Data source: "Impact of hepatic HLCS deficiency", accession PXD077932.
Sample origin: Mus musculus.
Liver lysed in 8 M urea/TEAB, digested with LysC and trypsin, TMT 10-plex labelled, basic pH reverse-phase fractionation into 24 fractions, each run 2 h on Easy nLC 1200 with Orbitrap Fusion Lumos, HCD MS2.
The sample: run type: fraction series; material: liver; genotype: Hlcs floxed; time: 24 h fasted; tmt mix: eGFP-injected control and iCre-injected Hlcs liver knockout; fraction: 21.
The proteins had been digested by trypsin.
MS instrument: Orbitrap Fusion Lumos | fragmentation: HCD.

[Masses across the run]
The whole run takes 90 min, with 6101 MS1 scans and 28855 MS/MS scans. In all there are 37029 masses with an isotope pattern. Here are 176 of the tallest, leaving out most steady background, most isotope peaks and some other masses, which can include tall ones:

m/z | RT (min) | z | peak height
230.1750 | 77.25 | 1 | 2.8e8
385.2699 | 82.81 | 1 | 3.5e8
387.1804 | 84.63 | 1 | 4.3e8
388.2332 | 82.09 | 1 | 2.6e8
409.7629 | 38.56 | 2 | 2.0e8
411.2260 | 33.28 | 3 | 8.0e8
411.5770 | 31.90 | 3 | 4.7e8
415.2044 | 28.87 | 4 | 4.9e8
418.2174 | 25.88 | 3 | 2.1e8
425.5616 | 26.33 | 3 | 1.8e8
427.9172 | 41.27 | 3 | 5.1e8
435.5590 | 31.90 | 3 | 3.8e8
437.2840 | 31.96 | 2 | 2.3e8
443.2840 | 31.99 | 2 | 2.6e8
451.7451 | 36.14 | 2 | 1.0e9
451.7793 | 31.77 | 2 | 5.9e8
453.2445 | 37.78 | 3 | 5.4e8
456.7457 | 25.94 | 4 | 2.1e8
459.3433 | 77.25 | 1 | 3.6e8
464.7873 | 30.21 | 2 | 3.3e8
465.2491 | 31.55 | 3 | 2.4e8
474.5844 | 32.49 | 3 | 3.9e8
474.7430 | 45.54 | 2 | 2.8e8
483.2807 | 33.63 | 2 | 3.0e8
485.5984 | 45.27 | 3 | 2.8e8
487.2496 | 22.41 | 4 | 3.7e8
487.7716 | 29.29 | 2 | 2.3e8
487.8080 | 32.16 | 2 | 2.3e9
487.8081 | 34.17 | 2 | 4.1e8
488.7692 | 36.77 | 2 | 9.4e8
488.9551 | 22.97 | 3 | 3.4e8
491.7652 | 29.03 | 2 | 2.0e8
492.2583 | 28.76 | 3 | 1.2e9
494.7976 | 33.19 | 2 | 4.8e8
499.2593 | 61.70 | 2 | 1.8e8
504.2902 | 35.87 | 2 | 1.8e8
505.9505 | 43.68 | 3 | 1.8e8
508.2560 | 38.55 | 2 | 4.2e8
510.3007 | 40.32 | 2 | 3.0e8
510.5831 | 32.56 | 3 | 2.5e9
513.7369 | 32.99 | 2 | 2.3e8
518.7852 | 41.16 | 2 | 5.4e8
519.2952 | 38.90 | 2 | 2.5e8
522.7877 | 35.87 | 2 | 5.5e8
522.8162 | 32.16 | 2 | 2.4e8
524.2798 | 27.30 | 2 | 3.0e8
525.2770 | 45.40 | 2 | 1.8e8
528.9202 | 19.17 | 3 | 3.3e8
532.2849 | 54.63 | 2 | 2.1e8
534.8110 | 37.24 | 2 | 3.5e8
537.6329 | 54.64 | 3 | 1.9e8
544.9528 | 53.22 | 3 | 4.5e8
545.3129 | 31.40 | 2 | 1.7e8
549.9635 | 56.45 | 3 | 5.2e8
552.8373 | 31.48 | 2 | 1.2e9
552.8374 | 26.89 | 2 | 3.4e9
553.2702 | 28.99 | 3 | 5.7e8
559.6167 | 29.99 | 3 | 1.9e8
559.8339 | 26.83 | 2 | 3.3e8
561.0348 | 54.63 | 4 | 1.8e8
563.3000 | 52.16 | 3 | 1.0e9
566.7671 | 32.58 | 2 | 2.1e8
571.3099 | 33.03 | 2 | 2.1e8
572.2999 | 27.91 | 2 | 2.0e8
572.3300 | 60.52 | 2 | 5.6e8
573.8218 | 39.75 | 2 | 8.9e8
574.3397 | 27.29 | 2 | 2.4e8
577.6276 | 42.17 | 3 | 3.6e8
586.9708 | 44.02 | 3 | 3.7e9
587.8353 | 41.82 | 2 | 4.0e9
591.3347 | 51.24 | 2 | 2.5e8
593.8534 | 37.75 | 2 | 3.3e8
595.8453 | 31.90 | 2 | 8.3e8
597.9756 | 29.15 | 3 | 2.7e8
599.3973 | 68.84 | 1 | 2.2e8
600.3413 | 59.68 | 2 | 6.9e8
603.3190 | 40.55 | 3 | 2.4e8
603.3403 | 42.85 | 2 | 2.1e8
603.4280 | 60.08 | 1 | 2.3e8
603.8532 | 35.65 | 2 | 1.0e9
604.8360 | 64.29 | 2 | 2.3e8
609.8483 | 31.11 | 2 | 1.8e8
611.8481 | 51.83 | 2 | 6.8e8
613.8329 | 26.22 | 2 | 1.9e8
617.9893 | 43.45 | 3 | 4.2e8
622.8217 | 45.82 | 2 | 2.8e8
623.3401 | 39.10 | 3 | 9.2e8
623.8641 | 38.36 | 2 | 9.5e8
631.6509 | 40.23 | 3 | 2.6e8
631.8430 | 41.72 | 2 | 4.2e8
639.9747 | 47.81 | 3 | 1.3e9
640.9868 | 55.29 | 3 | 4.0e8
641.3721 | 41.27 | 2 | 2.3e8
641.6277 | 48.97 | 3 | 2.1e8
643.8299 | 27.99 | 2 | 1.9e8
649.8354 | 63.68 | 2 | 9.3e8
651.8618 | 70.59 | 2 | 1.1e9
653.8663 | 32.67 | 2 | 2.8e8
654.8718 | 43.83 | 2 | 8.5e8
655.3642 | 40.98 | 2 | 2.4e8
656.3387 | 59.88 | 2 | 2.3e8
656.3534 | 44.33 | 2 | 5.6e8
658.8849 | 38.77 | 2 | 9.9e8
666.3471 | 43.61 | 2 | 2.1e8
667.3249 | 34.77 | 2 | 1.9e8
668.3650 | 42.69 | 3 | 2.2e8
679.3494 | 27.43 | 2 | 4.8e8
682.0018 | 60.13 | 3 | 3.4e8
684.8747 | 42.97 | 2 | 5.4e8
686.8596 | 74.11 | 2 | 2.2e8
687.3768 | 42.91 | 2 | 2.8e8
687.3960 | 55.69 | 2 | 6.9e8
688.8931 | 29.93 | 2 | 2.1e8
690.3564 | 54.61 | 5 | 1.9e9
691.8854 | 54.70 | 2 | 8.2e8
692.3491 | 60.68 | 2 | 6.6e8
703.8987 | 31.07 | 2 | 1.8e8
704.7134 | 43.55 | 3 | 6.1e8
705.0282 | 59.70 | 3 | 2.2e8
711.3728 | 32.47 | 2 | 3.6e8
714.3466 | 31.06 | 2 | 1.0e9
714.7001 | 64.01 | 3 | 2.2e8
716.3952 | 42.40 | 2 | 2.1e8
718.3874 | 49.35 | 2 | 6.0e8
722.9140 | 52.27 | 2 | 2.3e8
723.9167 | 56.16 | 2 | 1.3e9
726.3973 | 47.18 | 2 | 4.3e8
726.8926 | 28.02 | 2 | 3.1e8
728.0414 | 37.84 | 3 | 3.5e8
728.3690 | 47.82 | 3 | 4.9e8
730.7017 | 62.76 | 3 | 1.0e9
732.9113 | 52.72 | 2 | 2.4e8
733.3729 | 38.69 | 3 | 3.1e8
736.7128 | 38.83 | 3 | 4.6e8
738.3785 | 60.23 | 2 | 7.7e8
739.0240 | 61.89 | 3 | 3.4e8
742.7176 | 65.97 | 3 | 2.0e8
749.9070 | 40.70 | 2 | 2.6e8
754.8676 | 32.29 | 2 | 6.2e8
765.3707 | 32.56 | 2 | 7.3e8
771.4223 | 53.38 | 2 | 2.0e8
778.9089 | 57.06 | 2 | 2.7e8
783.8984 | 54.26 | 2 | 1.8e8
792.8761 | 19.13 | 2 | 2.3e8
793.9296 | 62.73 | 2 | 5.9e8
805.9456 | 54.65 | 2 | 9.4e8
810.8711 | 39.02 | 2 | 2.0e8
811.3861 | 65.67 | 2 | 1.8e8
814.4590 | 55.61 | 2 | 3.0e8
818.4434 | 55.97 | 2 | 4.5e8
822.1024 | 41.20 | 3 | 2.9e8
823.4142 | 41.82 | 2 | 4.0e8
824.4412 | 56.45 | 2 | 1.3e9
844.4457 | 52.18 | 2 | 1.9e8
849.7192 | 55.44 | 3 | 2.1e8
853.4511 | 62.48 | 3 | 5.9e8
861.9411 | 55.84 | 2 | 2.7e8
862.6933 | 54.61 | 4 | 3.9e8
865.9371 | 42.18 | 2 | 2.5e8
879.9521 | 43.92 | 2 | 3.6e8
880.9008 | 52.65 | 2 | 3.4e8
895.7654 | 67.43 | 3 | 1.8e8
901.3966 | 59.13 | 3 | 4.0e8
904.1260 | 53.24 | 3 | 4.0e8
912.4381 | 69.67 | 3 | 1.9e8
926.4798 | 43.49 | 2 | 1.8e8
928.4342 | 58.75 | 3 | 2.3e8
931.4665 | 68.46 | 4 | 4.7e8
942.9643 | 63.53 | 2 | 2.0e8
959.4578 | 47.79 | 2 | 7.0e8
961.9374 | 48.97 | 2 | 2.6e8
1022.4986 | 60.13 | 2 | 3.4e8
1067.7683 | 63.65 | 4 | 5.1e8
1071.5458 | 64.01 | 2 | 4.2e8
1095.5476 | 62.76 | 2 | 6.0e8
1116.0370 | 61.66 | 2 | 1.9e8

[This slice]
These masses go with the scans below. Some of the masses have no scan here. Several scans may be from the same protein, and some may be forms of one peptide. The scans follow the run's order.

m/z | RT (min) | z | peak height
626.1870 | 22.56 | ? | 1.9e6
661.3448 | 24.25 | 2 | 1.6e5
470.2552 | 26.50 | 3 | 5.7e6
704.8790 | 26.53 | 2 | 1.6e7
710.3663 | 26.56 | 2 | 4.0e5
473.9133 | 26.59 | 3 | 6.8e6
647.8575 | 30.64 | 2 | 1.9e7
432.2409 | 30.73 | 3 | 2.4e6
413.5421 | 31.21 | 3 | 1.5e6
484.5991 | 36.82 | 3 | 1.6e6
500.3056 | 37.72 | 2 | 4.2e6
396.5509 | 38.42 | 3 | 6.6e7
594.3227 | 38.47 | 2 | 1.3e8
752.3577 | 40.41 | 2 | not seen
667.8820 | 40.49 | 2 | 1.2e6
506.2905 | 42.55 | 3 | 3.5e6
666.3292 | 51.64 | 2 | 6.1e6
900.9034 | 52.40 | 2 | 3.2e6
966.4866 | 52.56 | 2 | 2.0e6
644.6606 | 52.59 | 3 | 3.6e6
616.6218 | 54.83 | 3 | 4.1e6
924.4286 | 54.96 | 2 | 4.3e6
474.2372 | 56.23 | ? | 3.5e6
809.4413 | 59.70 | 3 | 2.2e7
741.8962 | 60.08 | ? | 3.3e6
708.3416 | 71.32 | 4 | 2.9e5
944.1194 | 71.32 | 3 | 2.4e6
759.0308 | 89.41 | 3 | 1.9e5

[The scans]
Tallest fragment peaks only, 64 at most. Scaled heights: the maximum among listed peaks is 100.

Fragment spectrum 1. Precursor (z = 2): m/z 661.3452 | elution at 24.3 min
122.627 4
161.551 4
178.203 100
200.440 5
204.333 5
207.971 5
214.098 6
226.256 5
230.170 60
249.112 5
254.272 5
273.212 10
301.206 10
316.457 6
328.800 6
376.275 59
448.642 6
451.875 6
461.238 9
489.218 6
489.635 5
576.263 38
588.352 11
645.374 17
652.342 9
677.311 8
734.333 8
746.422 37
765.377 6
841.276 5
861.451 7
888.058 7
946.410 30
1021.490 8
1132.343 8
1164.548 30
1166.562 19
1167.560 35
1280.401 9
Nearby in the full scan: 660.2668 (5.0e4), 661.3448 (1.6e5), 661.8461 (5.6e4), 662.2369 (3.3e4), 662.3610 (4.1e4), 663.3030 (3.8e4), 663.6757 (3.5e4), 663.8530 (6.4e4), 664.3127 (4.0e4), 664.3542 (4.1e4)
Leading candidate: [TMT6plex]-AC[Carbamidomethyl]DTGPDK[TMT6plex]
Match confidence: firm
Fragment ions: 230.170 = tag ion | 273.212 = a1 | 301.206 = b1 | 376.275 = y1 | 461.238 = b2 | 576.263 = b3 | 588.352 = y3 | 645.374 = y4 | 652.342 = precursor-H2O++ | 677.311 = b4 | 734.333 = b5 | 746.422 = y5 | 861.451 = y6 | 946.410 = b7 | 1021.490 = y7

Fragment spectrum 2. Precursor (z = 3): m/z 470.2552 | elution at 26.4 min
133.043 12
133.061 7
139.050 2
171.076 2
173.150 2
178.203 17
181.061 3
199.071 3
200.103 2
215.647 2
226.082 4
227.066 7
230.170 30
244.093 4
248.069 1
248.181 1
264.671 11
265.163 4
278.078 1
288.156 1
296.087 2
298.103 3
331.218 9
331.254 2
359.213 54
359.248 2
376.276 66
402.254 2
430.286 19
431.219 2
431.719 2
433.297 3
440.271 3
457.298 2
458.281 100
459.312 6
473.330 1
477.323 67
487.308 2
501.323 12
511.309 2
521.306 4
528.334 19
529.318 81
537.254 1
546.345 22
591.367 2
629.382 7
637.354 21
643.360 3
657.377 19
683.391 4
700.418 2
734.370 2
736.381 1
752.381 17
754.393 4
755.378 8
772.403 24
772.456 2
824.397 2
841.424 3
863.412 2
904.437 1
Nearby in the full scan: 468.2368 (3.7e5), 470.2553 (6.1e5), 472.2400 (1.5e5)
Leading candidate: [TMT6plex]-EVAQDC[Carbamidomethyl]TK[TMT6plex]
Match confidence: firm
Fragment ions: 133.043 = imm C(cam) | 200.103 = internal AQ | 230.170 = tag ion | 244.093 = internal QD | 331.218 = a1 | 359.213 = b1 | 359.248 = y1-NH3 | 376.276 = y1 | 430.286 = a2 | 431.719 = y5-H2O++ | 440.271 = b2-H2O | 458.281 = b2 | 459.312 = y2-H2O | 477.323 = y2 | 501.323 = a3 | 511.309 = b3-H2O | 529.318 = b3 | 629.382 = a4 | 637.354 = y3 | 657.377 = b4 | 734.370 = y4-H2O | 752.381 = y4 | 754.393 = b5-H2O | 755.378 = b5-NH3 | 772.403 = b5 | 863.412 = y5-NH3

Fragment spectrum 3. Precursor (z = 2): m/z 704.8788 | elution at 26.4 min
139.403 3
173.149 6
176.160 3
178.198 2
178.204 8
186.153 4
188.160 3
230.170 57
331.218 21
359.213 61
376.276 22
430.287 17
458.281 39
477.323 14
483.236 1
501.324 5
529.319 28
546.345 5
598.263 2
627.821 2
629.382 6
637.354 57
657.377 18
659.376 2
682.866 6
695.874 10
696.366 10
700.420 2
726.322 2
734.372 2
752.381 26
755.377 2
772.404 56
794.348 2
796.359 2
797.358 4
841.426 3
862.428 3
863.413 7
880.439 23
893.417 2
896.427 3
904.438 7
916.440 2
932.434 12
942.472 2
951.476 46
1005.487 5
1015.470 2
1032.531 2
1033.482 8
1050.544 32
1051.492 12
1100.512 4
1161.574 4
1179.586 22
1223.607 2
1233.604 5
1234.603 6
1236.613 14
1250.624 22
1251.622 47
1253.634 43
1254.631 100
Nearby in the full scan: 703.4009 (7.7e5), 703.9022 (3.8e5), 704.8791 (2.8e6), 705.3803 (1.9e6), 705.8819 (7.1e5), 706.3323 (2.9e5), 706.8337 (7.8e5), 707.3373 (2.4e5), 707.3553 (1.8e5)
The same neutral mass as scan 2, at another charge and at about the same time. Recurring here: that scan's b2, b3, b4, b5, y1, y2, y3 and y4.
Leading candidate: [TMT6plex]-EVAQDC[Carbamidomethyl]TK[TMT6plex]
Match confidence: firm
Fragment ions: 230.170 = tag ion | 331.218 = a1 | 359.213 = b1 | 376.276 = y1 | 430.287 = a2 | 458.281 = b2 | 477.323 = y2 | 501.324 = a3 | 529.319 = b3 | 629.382 = a4 | 637.354 = y3 | 657.377 = b4 | 695.874 = precursor-H2O++ | 696.366 = precursor-NH3++ | 734.372 = y4-H2O | 752.381 = y4 | 755.377 = b5-NH3 | 772.404 = b5 | 862.428 = y5-H2O | 863.413 = y5-NH3 | 880.439 = y5 | 904.438 = a6 | 932.434 = b6 | 951.476 = y6 | 1005.487 = a7 | 1015.470 = b7-H2O | 1032.531 = y7-H2O | 1033.482 = b7 | 1050.544 = y7

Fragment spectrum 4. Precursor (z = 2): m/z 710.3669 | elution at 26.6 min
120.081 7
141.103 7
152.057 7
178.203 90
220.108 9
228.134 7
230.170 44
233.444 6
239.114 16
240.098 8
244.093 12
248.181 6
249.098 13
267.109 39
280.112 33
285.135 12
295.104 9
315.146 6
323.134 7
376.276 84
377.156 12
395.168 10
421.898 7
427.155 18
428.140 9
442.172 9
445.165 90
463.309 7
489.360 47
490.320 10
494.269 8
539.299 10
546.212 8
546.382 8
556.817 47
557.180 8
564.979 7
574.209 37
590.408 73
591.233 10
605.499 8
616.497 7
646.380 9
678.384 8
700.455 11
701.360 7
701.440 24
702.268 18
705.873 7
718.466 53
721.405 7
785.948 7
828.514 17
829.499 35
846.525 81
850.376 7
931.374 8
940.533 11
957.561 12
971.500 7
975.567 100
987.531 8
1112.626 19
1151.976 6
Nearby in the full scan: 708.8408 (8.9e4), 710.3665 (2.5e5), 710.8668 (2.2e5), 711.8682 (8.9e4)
Leading candidate: C[Carbamidomethyl]FHEQQTLK[TMT6plex]
Match confidence: firm
Fragment ions: 120.081 = imm F | 230.170 = tag ion | 239.114 = internal HE-CO | 249.098 = internal HE-H2O | 267.109 = internal HE | 280.112 = a2 | 285.135 = internal FH | 376.276 = y1 | 377.156 = internal HEQ-H2O | 395.168 = internal HEQ | 427.155 = b3-H2O | 445.165 = b3 | 489.360 = y2 | 546.212 = a4 | 556.817 = y7++ | 574.209 = b4 | 590.408 = y3 | 700.455 = y4-H2O | 701.360 = precursor-H2O++ | 701.440 = y4-NH3 | 702.268 = b5 | 718.466 = y4 | 828.514 = y5-H2O | 829.499 = y5-NH3 | 846.525 = y5 | 931.374 = b7 | 957.561 = y6-H2O | 975.567 = y6 | 1112.626 = y7

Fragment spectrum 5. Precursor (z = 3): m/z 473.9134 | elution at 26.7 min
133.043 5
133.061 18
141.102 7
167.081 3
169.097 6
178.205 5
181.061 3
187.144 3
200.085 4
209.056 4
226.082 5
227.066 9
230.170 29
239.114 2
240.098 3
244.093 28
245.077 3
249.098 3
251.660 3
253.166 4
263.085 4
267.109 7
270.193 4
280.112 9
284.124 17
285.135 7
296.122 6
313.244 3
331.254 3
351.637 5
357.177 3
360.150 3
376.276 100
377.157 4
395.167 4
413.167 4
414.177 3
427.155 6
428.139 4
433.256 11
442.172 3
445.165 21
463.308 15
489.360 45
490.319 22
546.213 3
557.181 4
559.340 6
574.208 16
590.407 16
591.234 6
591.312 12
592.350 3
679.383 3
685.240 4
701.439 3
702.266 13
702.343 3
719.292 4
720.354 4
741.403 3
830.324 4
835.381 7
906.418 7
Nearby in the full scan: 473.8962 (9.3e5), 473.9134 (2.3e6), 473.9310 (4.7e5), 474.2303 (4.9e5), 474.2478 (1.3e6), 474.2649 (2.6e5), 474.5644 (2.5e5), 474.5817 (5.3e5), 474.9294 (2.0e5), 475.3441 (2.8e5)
The same neutral mass as scan 4, in a different charge state and at about the same time. The peaks in common include scan 4's b3, b4, b5, y1, y2 and y3.
Leading candidate: C[Carbamidomethyl]FHEQQTLK[TMT6plex]
Match confidence: firm
Fragment ions: 133.043 = a1 | 230.170 = tag ion | 239.114 = internal HE-CO | 249.098 = internal HE-H2O | 267.109 = internal HE | 280.112 = a2 | 285.135 = internal FH | 351.637 = b5++ | 376.276 = y1 | 377.157 = internal HEQ-H2O | 395.167 = internal HEQ | 414.177 = internal FHE | 427.155 = b3-H2O | 445.165 = b3 | 489.360 = y2 | 546.213 = a4 | 574.208 = b4 | 590.407 = y3 | 685.240 = b5-NH3 | 701.439 = y4-NH3 | 702.266 = b5 | 830.324 = b6

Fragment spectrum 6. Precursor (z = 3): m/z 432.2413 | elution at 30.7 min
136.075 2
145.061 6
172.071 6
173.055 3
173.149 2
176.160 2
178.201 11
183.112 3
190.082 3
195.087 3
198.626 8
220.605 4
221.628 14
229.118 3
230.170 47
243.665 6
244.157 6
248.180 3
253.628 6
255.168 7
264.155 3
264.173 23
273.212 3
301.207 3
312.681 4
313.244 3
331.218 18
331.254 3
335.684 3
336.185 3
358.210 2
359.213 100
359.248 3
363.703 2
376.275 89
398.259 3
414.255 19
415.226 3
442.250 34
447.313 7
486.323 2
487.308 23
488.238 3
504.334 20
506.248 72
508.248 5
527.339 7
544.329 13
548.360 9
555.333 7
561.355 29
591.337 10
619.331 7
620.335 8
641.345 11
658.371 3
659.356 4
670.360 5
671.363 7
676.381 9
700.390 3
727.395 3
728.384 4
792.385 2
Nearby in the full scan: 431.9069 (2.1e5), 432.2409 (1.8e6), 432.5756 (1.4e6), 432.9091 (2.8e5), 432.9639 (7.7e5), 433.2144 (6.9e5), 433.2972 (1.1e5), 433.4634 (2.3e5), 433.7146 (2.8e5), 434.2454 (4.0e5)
Leading candidate: [TMT6plex]-EM[Oxidation]LN[Deamidated]GQK[TMT6plex]
Match confidence: firm
Fragment ions: 145.061 = internal N[Deamidated]G-CO | 173.055 = internal N[Deamidated]G | 229.118 = internal LN[Deamidated] | 230.170 = tag ion | 244.157 = y2-NH3++ | 331.218 = a1 | 359.213 = b1 | 359.248 = y1-NH3 | 376.275 = y1 | 442.250 = b2-CH4SO | 486.323 = y2-H2O | 487.308 = y2-NH3 | 488.238 = b2-H2O | 504.334 = y2 | 506.248 = b2 | 544.329 = y3-NH3 | 555.333 = b3-CH4SO | 561.355 = y3 | 591.337 = a3 | 619.331 = b3 | 658.371 = y4-H2O | 659.356 = y4-NH3 | 670.360 = b4-CH4SO | 676.381 = y4

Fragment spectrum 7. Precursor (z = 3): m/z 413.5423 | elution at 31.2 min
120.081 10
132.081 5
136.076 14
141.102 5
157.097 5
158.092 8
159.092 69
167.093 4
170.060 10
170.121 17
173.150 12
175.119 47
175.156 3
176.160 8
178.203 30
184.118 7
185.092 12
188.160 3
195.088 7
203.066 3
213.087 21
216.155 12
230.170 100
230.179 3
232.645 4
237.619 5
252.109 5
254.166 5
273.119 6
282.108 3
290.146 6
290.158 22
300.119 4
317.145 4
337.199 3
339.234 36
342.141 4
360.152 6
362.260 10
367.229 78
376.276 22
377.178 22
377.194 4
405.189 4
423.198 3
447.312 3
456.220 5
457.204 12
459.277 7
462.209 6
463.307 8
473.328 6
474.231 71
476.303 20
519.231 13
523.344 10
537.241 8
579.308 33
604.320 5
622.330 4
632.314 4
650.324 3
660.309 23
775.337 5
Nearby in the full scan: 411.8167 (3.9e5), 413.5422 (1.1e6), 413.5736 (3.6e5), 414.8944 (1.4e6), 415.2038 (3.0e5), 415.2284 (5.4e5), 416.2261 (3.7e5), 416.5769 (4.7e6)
Leading candidate: [TMT6plex]-HPDWPSDR
Match confidence: firm
Fragment ions: 157.097 = internal PS-CO | 158.092 = y1-NH3 | 159.092 = imm W | 175.119 = y1 | 184.118 = b1++ | 185.092 = internal PS | 203.066 = internal SD | 213.087 = internal PD | 230.170 = tag ion | 232.645 = b2++ | 237.619 = y4++ | 273.119 = y2-NH3 | 282.108 = internal PSD-H2O | 290.146 = y2 | 290.158 = b3++ | 300.119 = internal PSD | 339.234 = a1 | 360.152 = y3-NH3 | 367.229 = b1 | 377.178 = y3 | 456.220 = y4-H2O | 457.204 = y4-NH3 | 474.231 = y4 | 579.308 = b3 | 660.309 = y5 | 775.337 = y6

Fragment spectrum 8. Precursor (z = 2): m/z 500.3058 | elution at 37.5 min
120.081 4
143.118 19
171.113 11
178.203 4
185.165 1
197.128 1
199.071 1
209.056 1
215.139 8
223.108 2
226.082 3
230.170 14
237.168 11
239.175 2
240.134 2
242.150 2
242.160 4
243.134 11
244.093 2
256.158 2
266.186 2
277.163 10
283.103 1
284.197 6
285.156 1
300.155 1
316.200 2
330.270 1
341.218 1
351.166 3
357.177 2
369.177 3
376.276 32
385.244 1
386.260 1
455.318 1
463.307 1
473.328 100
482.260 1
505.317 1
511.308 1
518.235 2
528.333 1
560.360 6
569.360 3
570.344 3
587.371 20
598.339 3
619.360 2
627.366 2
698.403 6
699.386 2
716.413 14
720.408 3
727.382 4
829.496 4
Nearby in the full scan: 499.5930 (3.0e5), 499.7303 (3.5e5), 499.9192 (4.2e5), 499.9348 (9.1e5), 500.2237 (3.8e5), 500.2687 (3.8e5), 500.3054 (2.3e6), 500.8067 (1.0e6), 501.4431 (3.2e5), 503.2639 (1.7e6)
Leading candidate: AVELNPK[TMT6plex]
Match confidence: good
Fragment ions: 143.118 = a2 | 171.113 = b2 | 215.139 = internal EL-CO | 230.170 = tag ion | 243.134 = internal EL | 300.155 = b3 | 357.177 = internal ELN | 376.276 = y1 | 455.318 = y2-H2O | 473.328 = y2 | 569.360 = y3-H2O | 570.344 = y3-NH3 | 587.371 = y3 | 829.496 = y5

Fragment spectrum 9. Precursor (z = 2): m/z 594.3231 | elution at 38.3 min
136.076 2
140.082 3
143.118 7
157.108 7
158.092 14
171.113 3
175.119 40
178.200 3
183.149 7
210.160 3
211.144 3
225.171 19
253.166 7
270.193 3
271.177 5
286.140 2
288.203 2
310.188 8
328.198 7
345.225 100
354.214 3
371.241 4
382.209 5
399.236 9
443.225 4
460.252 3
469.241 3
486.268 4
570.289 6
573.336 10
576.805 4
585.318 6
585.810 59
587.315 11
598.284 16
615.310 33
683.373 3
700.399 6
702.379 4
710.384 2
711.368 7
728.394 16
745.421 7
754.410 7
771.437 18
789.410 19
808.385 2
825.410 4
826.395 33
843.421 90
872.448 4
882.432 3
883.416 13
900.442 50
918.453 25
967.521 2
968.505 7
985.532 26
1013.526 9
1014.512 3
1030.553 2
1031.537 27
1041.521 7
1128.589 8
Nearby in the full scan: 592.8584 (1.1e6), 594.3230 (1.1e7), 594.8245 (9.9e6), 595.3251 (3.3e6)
Leading candidate: RLESELDGLR
Match confidence: firm
Fragment ions: 143.118 = internal GL-CO | 157.108 = y1-H2O | 158.092 = y1-NH3 | 171.113 = internal GL | 175.119 = y1 | 253.166 = b2-NH3 | 270.193 = b2 | 271.177 = y2-NH3 | 286.140 = internal LDG | 288.203 = y2 | 328.198 = y3-NH3 | 345.225 = y3 | 371.241 = a3 | 382.209 = b3-NH3 | 399.236 = b3 | 443.225 = y4-NH3 | 460.252 = y4 | 469.241 = b4-NH3 | 486.268 = b4 | 573.336 = y5 | 585.318 = precursor-H2O++ | 585.810 = precursor-NH3++ | 587.315 = a5 | 598.284 = b5-NH3 | 615.310 = b5 | 700.399 = a6 | 702.379 = y6 | 710.384 = b6-H2O | 711.368 = b6-NH3 | 728.394 = b6 | 789.410 = y7 | 825.410 = b7-H2O | 826.395 = b7-NH3 | 843.421 = b7 | 872.448 = a8 | 882.432 = b8-H2O | 883.416 = b8-NH3 | 900.442 = b8 | 918.453 = y8 | 985.532 = a9 | 1013.526 = b9 | 1014.512 = y9-NH3 | 1031.537 = y9

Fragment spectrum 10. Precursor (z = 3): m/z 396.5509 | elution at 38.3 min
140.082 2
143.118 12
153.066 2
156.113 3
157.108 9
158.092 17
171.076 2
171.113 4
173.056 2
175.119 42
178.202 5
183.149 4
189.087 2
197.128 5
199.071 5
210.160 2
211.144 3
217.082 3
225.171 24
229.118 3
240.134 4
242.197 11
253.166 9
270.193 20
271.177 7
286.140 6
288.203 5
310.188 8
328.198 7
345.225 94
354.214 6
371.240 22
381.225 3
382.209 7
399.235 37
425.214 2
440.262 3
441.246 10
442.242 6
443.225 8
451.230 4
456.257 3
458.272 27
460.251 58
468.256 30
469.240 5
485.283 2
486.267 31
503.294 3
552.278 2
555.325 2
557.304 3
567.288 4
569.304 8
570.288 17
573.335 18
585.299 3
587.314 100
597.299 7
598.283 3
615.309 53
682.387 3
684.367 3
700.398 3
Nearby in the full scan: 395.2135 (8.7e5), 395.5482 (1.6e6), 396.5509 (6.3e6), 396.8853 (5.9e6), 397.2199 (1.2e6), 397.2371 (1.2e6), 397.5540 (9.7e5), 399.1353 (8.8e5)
Same neutral mass as scan 9, at another charge and at about the same time. The peaks in common include that scan's b3, b4, b5, y1, y2, y3, y4 and y5.
Leading candidate: RLESELDGLR
Match confidence: firm
Fragment ions: 143.118 = internal GL-CO | 157.108 = y1-H2O | 158.092 = y1-NH3 | 171.113 = internal GL | 173.056 = internal DG | 175.119 = y1 | 189.087 = internal ES-CO | 199.071 = internal ES-H2O | 217.082 = internal ES | 229.118 = internal LD | 242.197 = a2 | 253.166 = b2-NH3 | 270.193 = b2 | 271.177 = y2-NH3 | 286.140 = internal LDG | 288.203 = y2 | 328.198 = y3-NH3 | 345.225 = y3 | 371.240 = a3 | 381.225 = b3-H2O | 382.209 = b3-NH3 | 399.235 = b3 | 442.242 = y4-H2O | 443.225 = y4-NH3 | 458.272 = a4 | 460.251 = y4 | 468.256 = b4-H2O | 469.240 = b4-NH3 | 486.267 = b4 | 555.325 = y5-H2O | 573.335 = y5 | 587.314 = a5 | 597.299 = b5-H2O | 598.283 = b5-NH3 | 615.309 = b5 | 684.367 = y6-H2O

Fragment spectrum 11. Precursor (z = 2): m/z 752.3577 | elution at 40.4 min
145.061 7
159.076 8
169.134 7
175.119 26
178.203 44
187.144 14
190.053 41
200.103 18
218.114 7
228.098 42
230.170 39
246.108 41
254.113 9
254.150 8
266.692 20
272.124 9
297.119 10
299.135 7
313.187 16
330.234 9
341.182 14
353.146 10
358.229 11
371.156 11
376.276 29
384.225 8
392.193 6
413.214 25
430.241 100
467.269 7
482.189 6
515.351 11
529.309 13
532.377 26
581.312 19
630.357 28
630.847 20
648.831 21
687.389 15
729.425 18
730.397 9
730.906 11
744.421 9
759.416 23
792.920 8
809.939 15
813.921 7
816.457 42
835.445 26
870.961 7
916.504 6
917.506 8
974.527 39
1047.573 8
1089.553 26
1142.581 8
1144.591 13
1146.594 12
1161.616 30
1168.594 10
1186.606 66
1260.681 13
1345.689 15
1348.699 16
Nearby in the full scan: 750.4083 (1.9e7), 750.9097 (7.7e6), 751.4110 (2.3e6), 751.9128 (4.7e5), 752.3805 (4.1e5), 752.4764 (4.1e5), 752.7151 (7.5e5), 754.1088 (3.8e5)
Leading candidate: [Acetyl]-M[Oxidation]QPDGTSVTVPGTR
Match confidence: firm
Fragment ions: 175.119 = y1 | 190.053 = b1 | 228.098 = internal GTS-H2O | 246.108 = internal GTS | 254.113 = b2-CH4SO | 254.150 = internal VPG | 371.156 = internal PDGT | 413.214 = y4-NH3 | 430.241 = y4 | 529.309 = y5 | 630.357 = y6 | 648.831 = y13-H2O++ | 729.425 = y7 | 816.457 = y8 | 917.506 = y9 | 974.527 = y10 | 1089.553 = y11 | 1168.594 = y12-H2O | 1186.606 = y12

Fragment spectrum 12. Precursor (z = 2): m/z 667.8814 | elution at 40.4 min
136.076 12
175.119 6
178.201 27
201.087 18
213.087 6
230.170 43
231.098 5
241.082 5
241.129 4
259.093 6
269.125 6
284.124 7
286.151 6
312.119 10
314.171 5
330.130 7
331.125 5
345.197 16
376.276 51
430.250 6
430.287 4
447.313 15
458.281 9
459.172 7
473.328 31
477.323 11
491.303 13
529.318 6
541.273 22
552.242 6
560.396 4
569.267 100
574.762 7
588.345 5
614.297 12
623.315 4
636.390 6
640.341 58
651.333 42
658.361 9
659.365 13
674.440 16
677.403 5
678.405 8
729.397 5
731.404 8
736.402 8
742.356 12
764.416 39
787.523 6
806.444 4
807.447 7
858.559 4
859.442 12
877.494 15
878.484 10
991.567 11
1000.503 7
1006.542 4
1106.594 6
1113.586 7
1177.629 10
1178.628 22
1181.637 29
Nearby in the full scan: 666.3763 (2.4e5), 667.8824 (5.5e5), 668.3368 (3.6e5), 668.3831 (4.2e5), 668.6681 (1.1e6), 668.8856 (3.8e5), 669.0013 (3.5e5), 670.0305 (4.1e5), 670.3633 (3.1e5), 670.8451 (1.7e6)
Leading candidate: [TMT6plex]-DLAEAETK[TMT6plex]
Match confidence: firm
Fragment ions: 230.170 = tag ion | 312.119 = internal EAE-H2O | 314.171 = internal LAE | 330.130 = internal EAE | 345.197 = b1 | 376.276 = y1 | 430.287 = a2 | 458.281 = b2 | 477.323 = y2 | 529.318 = b3 | 658.361 = b4 | 659.365 = precursor-NH3++ | 677.403 = y4 | 729.397 = b5 | 806.444 = y5

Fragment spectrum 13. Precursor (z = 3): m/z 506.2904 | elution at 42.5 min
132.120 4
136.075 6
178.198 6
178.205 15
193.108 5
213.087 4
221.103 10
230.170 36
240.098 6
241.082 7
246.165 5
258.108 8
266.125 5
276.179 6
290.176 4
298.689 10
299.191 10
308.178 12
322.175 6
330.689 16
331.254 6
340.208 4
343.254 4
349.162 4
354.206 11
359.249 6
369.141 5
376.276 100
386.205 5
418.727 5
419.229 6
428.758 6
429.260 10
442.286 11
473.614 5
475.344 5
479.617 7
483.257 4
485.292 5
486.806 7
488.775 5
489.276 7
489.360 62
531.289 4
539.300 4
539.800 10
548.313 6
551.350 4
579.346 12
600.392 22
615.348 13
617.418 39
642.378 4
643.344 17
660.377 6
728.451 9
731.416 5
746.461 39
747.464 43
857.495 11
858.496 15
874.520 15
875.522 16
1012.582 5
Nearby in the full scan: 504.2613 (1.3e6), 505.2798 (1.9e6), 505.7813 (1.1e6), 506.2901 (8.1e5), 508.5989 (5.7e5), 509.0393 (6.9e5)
Leading candidate: [TMT6plex]-LM[Dioxidation]HQEQLK[TMT6plex]
Match confidence: good
Fragment ions: 230.170 = tag ion | 240.098 = internal QE-H2O | 258.108 = internal QE | 266.125 = internal HQ | 322.175 = b3++ | 343.254 = b1 | 359.249 = y1-NH3 | 376.276 = y1 | 386.205 = b4++ | 428.758 = y5-H2O++ | 489.360 = y2 | 600.392 = y3-NH3 | 615.348 = a3 | 617.418 = y3 | 643.344 = b3 | 728.451 = y4-H2O | 746.461 = y4 | 857.495 = y5-NH3 | 874.520 = y5 | 875.522 = y5 M+1

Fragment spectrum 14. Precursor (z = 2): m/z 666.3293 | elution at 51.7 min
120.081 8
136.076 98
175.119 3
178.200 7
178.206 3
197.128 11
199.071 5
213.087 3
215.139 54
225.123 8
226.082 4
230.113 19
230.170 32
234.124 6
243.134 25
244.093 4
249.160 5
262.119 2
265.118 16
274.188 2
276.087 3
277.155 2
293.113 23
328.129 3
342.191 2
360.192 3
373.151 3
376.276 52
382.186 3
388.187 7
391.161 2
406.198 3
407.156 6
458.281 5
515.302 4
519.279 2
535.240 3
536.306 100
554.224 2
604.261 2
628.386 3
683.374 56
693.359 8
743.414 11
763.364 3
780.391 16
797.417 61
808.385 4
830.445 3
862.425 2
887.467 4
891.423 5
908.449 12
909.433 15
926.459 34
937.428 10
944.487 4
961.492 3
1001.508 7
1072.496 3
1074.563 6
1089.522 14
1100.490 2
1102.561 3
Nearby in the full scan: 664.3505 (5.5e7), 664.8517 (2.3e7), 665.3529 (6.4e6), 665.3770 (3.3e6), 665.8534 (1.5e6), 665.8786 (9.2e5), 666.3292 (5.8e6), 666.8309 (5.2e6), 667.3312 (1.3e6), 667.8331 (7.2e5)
Leading candidate: ELYENFC[Carbamidomethyl]K[TMT6plex]
Match confidence: firm
Fragment ions: 120.081 = imm F | 136.076 = imm Y | 215.139 = a2 | 225.123 = b2-H2O | 226.082 = internal EN-H2O | 230.170 = tag ion | 234.124 = internal NF-CO | 243.134 = b2 | 244.093 = internal EN | 249.160 = internal LY-CO | 262.119 = internal NF | 265.118 = internal YE-CO | 277.155 = internal LY | 293.113 = internal YE | 373.151 = internal ENF-H2O | 376.276 = y1 | 388.187 = b3-H2O | 391.161 = internal ENF | 406.198 = b3 | 407.156 = internal YEN | 519.279 = y2-NH3 | 535.240 = b4 | 536.306 = y2 | 554.224 = internal YENF | 683.374 = y3 | 780.391 = y4-NH3 | 797.417 = y4 | 908.449 = y5-H2O | 909.433 = y5-NH3 | 926.459 = y5 | 1072.496 = y6-NH3 | 1089.522 = y6

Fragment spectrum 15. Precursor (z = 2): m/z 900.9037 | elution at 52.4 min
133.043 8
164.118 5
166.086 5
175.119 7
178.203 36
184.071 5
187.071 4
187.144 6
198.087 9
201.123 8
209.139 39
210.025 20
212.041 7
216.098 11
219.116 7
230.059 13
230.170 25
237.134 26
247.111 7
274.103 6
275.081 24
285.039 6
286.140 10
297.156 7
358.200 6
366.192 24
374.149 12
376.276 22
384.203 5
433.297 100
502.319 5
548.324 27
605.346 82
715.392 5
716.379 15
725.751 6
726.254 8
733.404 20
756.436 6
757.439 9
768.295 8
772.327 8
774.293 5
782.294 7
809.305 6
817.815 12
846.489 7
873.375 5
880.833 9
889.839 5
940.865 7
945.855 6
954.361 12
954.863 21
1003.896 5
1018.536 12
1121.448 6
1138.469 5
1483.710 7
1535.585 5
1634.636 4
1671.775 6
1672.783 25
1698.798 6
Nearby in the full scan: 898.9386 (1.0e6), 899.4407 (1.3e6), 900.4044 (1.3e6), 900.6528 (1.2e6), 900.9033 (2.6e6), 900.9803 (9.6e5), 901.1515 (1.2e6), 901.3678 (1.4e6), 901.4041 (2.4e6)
Leading candidate: none found

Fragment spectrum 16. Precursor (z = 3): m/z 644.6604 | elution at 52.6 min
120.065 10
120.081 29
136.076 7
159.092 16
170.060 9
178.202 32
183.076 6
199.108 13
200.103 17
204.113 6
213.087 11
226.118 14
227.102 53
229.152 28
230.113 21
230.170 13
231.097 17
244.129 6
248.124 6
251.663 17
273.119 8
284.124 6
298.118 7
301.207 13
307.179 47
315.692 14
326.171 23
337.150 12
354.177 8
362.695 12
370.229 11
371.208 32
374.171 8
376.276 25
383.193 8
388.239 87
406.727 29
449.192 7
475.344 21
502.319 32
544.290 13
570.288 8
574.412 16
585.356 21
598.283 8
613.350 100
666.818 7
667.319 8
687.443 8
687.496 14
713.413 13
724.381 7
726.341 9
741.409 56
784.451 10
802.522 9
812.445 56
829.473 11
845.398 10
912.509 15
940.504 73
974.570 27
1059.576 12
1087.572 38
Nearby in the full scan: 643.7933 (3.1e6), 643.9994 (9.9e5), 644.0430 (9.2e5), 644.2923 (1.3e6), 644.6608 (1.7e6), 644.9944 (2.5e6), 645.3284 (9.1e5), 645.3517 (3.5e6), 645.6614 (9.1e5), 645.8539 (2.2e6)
Leading candidate: [TMT6plex]-ASPQQAQFPEVGSGAQT
Match confidence: firm
Fragment ions: 120.065 = y1 | 120.081 = imm F | 199.108 = internal PE-CO | 200.103 = internal QA | 226.118 = internal PQ | 227.102 = internal PE | 230.113 = y2-H2O | 230.170 = tag ion | 231.097 = y2-NH3 | 244.129 = internal VGS | 248.124 = y2 | 273.119 = internal GSGA | 301.207 = b1 | 326.171 = internal PEV | 354.177 = internal PQQ | 370.229 = b2-H2O | 374.171 = internal FPE | 383.193 = internal PEVG | 388.239 = b2 | 585.356 = a4 | 613.350 = b4 | 713.413 = a5 | 724.381 = b5-NH3 | 741.409 = b5 | 784.451 = a6 | 812.445 = b6 | 845.398 = y9 | 912.509 = a7 | 940.504 = b7 | 1059.576 = a8 | 1087.572 = b8

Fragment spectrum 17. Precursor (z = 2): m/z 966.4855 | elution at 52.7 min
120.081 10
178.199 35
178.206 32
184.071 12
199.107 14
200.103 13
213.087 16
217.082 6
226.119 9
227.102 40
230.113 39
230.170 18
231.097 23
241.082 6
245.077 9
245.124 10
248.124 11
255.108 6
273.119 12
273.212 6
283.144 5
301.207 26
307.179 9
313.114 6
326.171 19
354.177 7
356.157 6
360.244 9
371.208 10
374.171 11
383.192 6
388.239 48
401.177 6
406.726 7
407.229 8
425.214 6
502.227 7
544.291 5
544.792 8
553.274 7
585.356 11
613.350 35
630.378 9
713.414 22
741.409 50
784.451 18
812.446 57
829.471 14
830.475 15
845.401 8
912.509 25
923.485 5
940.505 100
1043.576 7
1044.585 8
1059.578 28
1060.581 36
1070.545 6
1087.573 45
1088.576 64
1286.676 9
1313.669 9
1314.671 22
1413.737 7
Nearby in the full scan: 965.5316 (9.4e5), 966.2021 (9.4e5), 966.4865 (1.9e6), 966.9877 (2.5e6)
Same neutral mass as scan 16, at another charge and at about the same time. Recurring here: that scan's b2, b4, b5, b6, b7, b8, y2 and y9.
Leading candidate: [TMT6plex]-ASPQQAQFPEVGSGAQT
Match confidence: firm
Fragment ions: 120.081 = imm F | 199.107 = internal PE-CO | 200.103 = internal QA | 226.119 = internal PQ | 227.102 = internal PE | 230.113 = y2-H2O | 230.170 = tag ion | 231.097 = y2-NH3 | 248.124 = y2 | 273.119 = internal GSGA | 273.212 = a1 | 301.207 = b1 | 326.171 = internal PEV | 354.177 = internal PQQ | 360.244 = a2 | 374.171 = internal FPE | 383.192 = internal PEVG | 388.239 = b2 | 425.214 = internal PQQA | 502.227 = y6-H2O | 553.274 = internal PQQAQ | 585.356 = a4 | 613.350 = b4 | 713.414 = a5 | 741.409 = b5 | 784.451 = a6 | 812.446 = b6 | 845.401 = y9 | 912.509 = a7 | 923.485 = b7-NH3 | 940.505 = b7 | 1059.578 = a8 | 1060.581 = a8 M+1 | 1070.545 = b8-NH3 | 1087.573 = b8 | 1313.669 = b10

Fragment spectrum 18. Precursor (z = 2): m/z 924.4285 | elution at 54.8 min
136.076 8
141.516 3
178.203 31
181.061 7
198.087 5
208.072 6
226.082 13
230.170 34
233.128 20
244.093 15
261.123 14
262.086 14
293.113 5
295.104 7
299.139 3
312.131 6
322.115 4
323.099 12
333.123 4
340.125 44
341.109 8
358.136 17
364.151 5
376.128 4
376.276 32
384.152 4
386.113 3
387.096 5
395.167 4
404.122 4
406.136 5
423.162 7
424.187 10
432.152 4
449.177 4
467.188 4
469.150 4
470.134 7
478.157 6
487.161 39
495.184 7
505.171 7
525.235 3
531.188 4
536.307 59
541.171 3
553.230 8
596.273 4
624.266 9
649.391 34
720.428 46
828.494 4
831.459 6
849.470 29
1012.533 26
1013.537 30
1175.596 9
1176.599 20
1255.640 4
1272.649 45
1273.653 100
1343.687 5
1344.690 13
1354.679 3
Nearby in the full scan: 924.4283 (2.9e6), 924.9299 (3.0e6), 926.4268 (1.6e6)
Leading candidate: ENNM[Oxidation]APYYEALC[Carbamidomethyl]K[TMT6plex]
Match confidence: firm
Fragment ions: 136.076 = imm Y | 226.082 = b2-H2O | 230.170 = tag ion | 233.128 = internal PY-CO | 244.093 = b2 | 261.123 = internal PY | 262.086 = internal NM[Oxidation] | 293.113 = internal YE | 333.123 = internal NM[Oxidation]A | 340.125 = b3-H2O | 341.109 = b3-NH3 | 358.136 = b3 | 364.151 = internal YEA | 376.128 = internal NNM[Oxidation] | 376.276 = y1 | 424.187 = internal PYY | 487.161 = b4-H2O | 505.171 = b4 | 536.307 = y2 | 553.230 = internal PYYE | 624.266 = internal PYYEA | 649.391 = y3 | 720.428 = y4 | 831.459 = y5-H2O | 849.470 = y5 | 1012.533 = y6 | 1013.537 = y6 M+1 | 1175.596 = y7 | 1272.649 = y8 | 1343.687 = y9

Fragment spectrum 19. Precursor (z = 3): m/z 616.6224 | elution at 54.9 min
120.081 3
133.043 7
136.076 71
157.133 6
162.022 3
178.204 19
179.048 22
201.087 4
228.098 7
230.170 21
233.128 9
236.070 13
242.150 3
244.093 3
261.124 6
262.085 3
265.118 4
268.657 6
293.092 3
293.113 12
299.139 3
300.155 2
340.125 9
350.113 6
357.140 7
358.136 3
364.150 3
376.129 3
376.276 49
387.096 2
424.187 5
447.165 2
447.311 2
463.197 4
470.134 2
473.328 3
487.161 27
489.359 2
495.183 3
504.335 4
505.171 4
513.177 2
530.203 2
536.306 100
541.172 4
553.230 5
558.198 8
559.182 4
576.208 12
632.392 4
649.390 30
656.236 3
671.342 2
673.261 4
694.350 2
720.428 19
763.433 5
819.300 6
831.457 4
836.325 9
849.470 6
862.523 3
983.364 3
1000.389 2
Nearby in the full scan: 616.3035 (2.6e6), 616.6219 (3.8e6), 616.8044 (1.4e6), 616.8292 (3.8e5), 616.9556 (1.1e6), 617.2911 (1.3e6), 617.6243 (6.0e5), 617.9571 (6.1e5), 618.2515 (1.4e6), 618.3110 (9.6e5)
Same neutral mass as scan 18, at another charge and at about the same time. Recurring here: that scan's b2, b3, b4, y1, y2, y3, y4 and y5.
Leading candidate: ENNM[Oxidation]APYYEALC[Carbamidomethyl]K[TMT6plex]
Match confidence: firm
Fragment ions: 133.043 = imm C(cam) | 136.076 = imm Y | 201.087 = internal EA | 230.170 = tag ion | 233.128 = internal PY-CO | 244.093 = b2 | 261.124 = internal PY | 262.085 = internal NM[Oxidation] | 265.118 = internal YE-CO | 268.657 = y2++ | 293.113 = internal YE | 340.125 = b3-H2O | 358.136 = b3 | 364.150 = internal YEA | 376.129 = internal NNM[Oxidation] | 376.276 = y1 | 424.187 = internal PYY | 447.165 = internal NNM[Oxidation]A | 487.161 = b4-H2O | 505.171 = b4 | 536.306 = y2 | 553.230 = internal PYYE | 558.198 = b5-H2O | 559.182 = b5-NH3 | 576.208 = b5 | 649.390 = y3 | 656.236 = b6-NH3 | 673.261 = b6 | 720.428 = y4 | 819.300 = b7-NH3 | 831.457 = y5-H2O | 836.325 = b7 | 849.470 = y5

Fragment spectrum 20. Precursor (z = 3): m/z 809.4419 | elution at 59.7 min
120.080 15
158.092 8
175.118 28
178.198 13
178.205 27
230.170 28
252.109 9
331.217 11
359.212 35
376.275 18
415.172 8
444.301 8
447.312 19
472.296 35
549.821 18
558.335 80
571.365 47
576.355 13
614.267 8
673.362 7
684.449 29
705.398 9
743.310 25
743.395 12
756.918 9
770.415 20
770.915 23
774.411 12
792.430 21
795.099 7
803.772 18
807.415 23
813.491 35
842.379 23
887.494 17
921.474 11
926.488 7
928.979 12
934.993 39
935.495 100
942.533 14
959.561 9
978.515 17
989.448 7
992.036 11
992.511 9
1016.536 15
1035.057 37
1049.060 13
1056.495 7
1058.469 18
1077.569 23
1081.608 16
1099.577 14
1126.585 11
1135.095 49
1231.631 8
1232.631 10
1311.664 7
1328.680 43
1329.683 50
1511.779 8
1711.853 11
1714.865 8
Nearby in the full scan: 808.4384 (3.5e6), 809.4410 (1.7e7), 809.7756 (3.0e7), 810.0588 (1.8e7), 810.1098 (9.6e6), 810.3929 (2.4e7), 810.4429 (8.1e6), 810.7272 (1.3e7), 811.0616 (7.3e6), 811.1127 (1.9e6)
Leading candidate: [TMT6plex]-EIVIEERPSQELTDLNGVR
Match confidence: firm
Fragment ions: 158.092 = y1-NH3 | 175.118 = y1 | 230.170 = tag ion | 331.217 = a1 | 359.212 = b1 | 444.301 = a2 | 472.296 = b2 | 549.821 = b7++ | 558.335 = y5 | 571.365 = b3 | 673.362 = y6 | 684.449 = b4 | 770.415 = b11++ | 770.915 = b11++ M+1 | 774.411 = y7 | 803.772 = precursor-NH3+++ | 807.415 = y14++ | 813.491 = b5 | 887.494 = y8 | 926.488 = b14-NH3++ | 934.993 = b14++ | 942.533 = b6 | 1016.536 = y9 | 1081.608 = b7-NH3 | 1231.631 = y11 | 1232.631 = y11 M+1 | 1311.664 = y12-NH3 | 1328.680 = y12 | 1329.683 = y12 M+1

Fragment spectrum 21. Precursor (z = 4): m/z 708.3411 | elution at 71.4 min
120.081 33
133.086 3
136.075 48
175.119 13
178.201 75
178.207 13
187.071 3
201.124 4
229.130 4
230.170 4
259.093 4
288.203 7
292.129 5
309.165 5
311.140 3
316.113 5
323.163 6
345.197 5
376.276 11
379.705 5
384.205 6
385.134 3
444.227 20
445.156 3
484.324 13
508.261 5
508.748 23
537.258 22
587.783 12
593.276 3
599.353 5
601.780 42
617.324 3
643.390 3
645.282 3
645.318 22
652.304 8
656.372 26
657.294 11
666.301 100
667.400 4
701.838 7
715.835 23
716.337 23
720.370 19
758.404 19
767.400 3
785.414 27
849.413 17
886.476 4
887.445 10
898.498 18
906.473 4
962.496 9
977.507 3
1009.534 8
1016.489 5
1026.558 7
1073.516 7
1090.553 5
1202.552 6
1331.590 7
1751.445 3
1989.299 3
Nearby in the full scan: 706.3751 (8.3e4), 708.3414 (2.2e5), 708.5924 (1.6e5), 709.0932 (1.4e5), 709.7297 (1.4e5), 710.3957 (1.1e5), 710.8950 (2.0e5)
Leading candidate: [TMT6plex]-DYHIEEGEEVFYQLEGDM[Oxidation]ILR
Match confidence: firm
Fragment ions: 120.081 = imm F | 136.075 = imm Y | 175.119 = y1 | 187.071 = internal EG | 230.170 = tag ion | 259.093 = internal EE | 288.203 = y2 | 292.129 = internal YQ | 311.140 = internal FY | 316.113 = internal EEG | 323.163 = b3++ | 345.197 = b1 | 379.705 = b4++ | 444.227 = b5++ | 445.156 = internal EEGE | 484.324 = y4-CH4SO | 508.261 = b2 | 508.748 = b6++ | 537.258 = b7++ | 599.353 = y5-CH4SO | 601.780 = b8++ | 617.324 = a3 | 645.318 = b3 | 656.372 = y6-CH4SO | 657.294 = b9-H2O++ | 666.301 = b9++ | 715.835 = b10++ | 716.337 = b10++ M+1 | 720.370 = y6 | 758.404 = b4 | 785.414 = y7-CH4SO | 849.413 = y7 | 887.445 = b5 | 898.498 = y8-CH4SO | 962.496 = y8 | 1016.489 = b6 | 1026.558 = y9-CH4SO | 1073.516 = b7 | 1090.553 = y9 | 1202.552 = b8 | 1331.590 = b9

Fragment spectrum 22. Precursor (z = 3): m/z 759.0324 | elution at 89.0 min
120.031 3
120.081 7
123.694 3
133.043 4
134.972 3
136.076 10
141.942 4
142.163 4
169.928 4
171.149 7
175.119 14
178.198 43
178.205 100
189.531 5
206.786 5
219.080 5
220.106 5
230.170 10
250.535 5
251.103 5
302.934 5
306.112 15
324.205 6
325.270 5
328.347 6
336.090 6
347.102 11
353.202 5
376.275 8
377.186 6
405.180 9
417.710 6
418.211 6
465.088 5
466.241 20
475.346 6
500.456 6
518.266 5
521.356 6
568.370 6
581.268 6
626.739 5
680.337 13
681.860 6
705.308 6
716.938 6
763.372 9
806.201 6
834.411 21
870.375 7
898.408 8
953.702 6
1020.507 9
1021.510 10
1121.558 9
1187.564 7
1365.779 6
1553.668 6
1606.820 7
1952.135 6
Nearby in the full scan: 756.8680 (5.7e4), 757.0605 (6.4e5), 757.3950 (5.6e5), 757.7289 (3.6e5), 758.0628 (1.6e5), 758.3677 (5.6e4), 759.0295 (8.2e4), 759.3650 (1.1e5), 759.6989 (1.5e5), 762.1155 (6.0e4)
Leading candidate: none found

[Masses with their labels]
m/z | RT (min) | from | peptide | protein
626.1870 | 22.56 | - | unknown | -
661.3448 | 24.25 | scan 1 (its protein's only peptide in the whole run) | [TMT6plex]-AC[Carbamidomethyl]DTGPDK[TMT6plex] | Asb3 (rests on one peptide)
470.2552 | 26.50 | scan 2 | [TMT6plex]-EVAQDC[Carbamidomethyl]TK[TMT6plex] | Tomm70
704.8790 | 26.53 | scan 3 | [TMT6plex]-EVAQDC[Carbamidomethyl]TK[TMT6plex] | Tomm70
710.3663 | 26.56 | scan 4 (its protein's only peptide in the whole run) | C[Carbamidomethyl]FHEQQTLK[TMT6plex] | Scly (rests on one peptide)
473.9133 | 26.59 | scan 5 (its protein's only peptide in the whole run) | C[Carbamidomethyl]FHEQQTLK[TMT6plex] | Scly (rests on one peptide)
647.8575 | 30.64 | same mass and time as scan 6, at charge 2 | [TMT6plex]-EM[Oxidation]LN[Deamidated]GQK[TMT6plex] | Gpd1
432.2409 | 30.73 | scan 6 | [TMT6plex]-EM[Oxidation]LN[Deamidated]GQK[TMT6plex] | Gpd1
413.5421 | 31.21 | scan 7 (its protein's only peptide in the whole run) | [TMT6plex]-HPDWPSDR | Hyal2 (rests on one peptide)
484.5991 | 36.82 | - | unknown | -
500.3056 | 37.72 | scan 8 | AVELNPK[TMT6plex] | Tomm70
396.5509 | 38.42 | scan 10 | RLESELDGLR | Haao
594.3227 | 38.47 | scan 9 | RLESELDGLR | Haao
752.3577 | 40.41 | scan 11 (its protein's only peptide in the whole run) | [Acetyl]-M[Oxidation]QPDGTSVTVPGTR | Yars1 (rests on one peptide)
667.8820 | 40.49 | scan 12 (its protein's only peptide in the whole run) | [TMT6plex]-DLAEAETK[TMT6plex] | Parp14 (rests on one peptide)
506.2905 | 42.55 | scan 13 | [TMT6plex]-LM[Dioxidation]HQEQLK[TMT6plex] | Haao
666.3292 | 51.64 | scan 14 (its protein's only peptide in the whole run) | ELYENFC[Carbamidomethyl]K[TMT6plex] | Atl3 (rests on one peptide)
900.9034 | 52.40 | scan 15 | unknown | -
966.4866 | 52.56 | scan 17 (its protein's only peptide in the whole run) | [TMT6plex]-ASPQQAQFPEVGSGAQT | Pnkd (rests on one peptide)
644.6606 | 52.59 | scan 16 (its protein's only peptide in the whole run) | [TMT6plex]-ASPQQAQFPEVGSGAQT | Pnkd (rests on one peptide)
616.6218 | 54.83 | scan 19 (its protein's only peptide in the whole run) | ENNM[Oxidation]APYYEALC[Carbamidomethyl]K[TMT6plex] | Psmd6 (rests on one peptide)
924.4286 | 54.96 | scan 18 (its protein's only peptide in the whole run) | ENNM[Oxidation]APYYEALC[Carbamidomethyl]K[TMT6plex] | Psmd6 (rests on one peptide)
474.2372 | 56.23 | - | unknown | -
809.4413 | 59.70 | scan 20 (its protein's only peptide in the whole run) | [TMT6plex]-EIVIEERPSQELTDLNGVR | Mri1 (rests on one peptide)
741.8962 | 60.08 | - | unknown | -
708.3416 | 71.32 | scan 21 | [TMT6plex]-DYHIEEGEEVFYQLEGDM[Oxidation]ILR | Haao
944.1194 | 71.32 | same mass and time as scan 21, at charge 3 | [TMT6plex]-DYHIEEGEEVFYQLEGDM[Oxidation]ILR | Haao
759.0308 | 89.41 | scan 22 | unknown | -

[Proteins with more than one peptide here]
- Scans 2, 3 and 8: 2 peptides of Mitochondrial import receptor subunit TOM70 (Tomm70, Q9CZW5). These scans cover residues 174-188 of its 611 residues.
- Scans 9, 10, 13 and 21: 3 peptides of 3-hydroxyanthranilate 3,4-dioxygenase (Haao, Q78JT3). These scans cover residues 26-33, 45-65 and 108-117 of its 286 residues.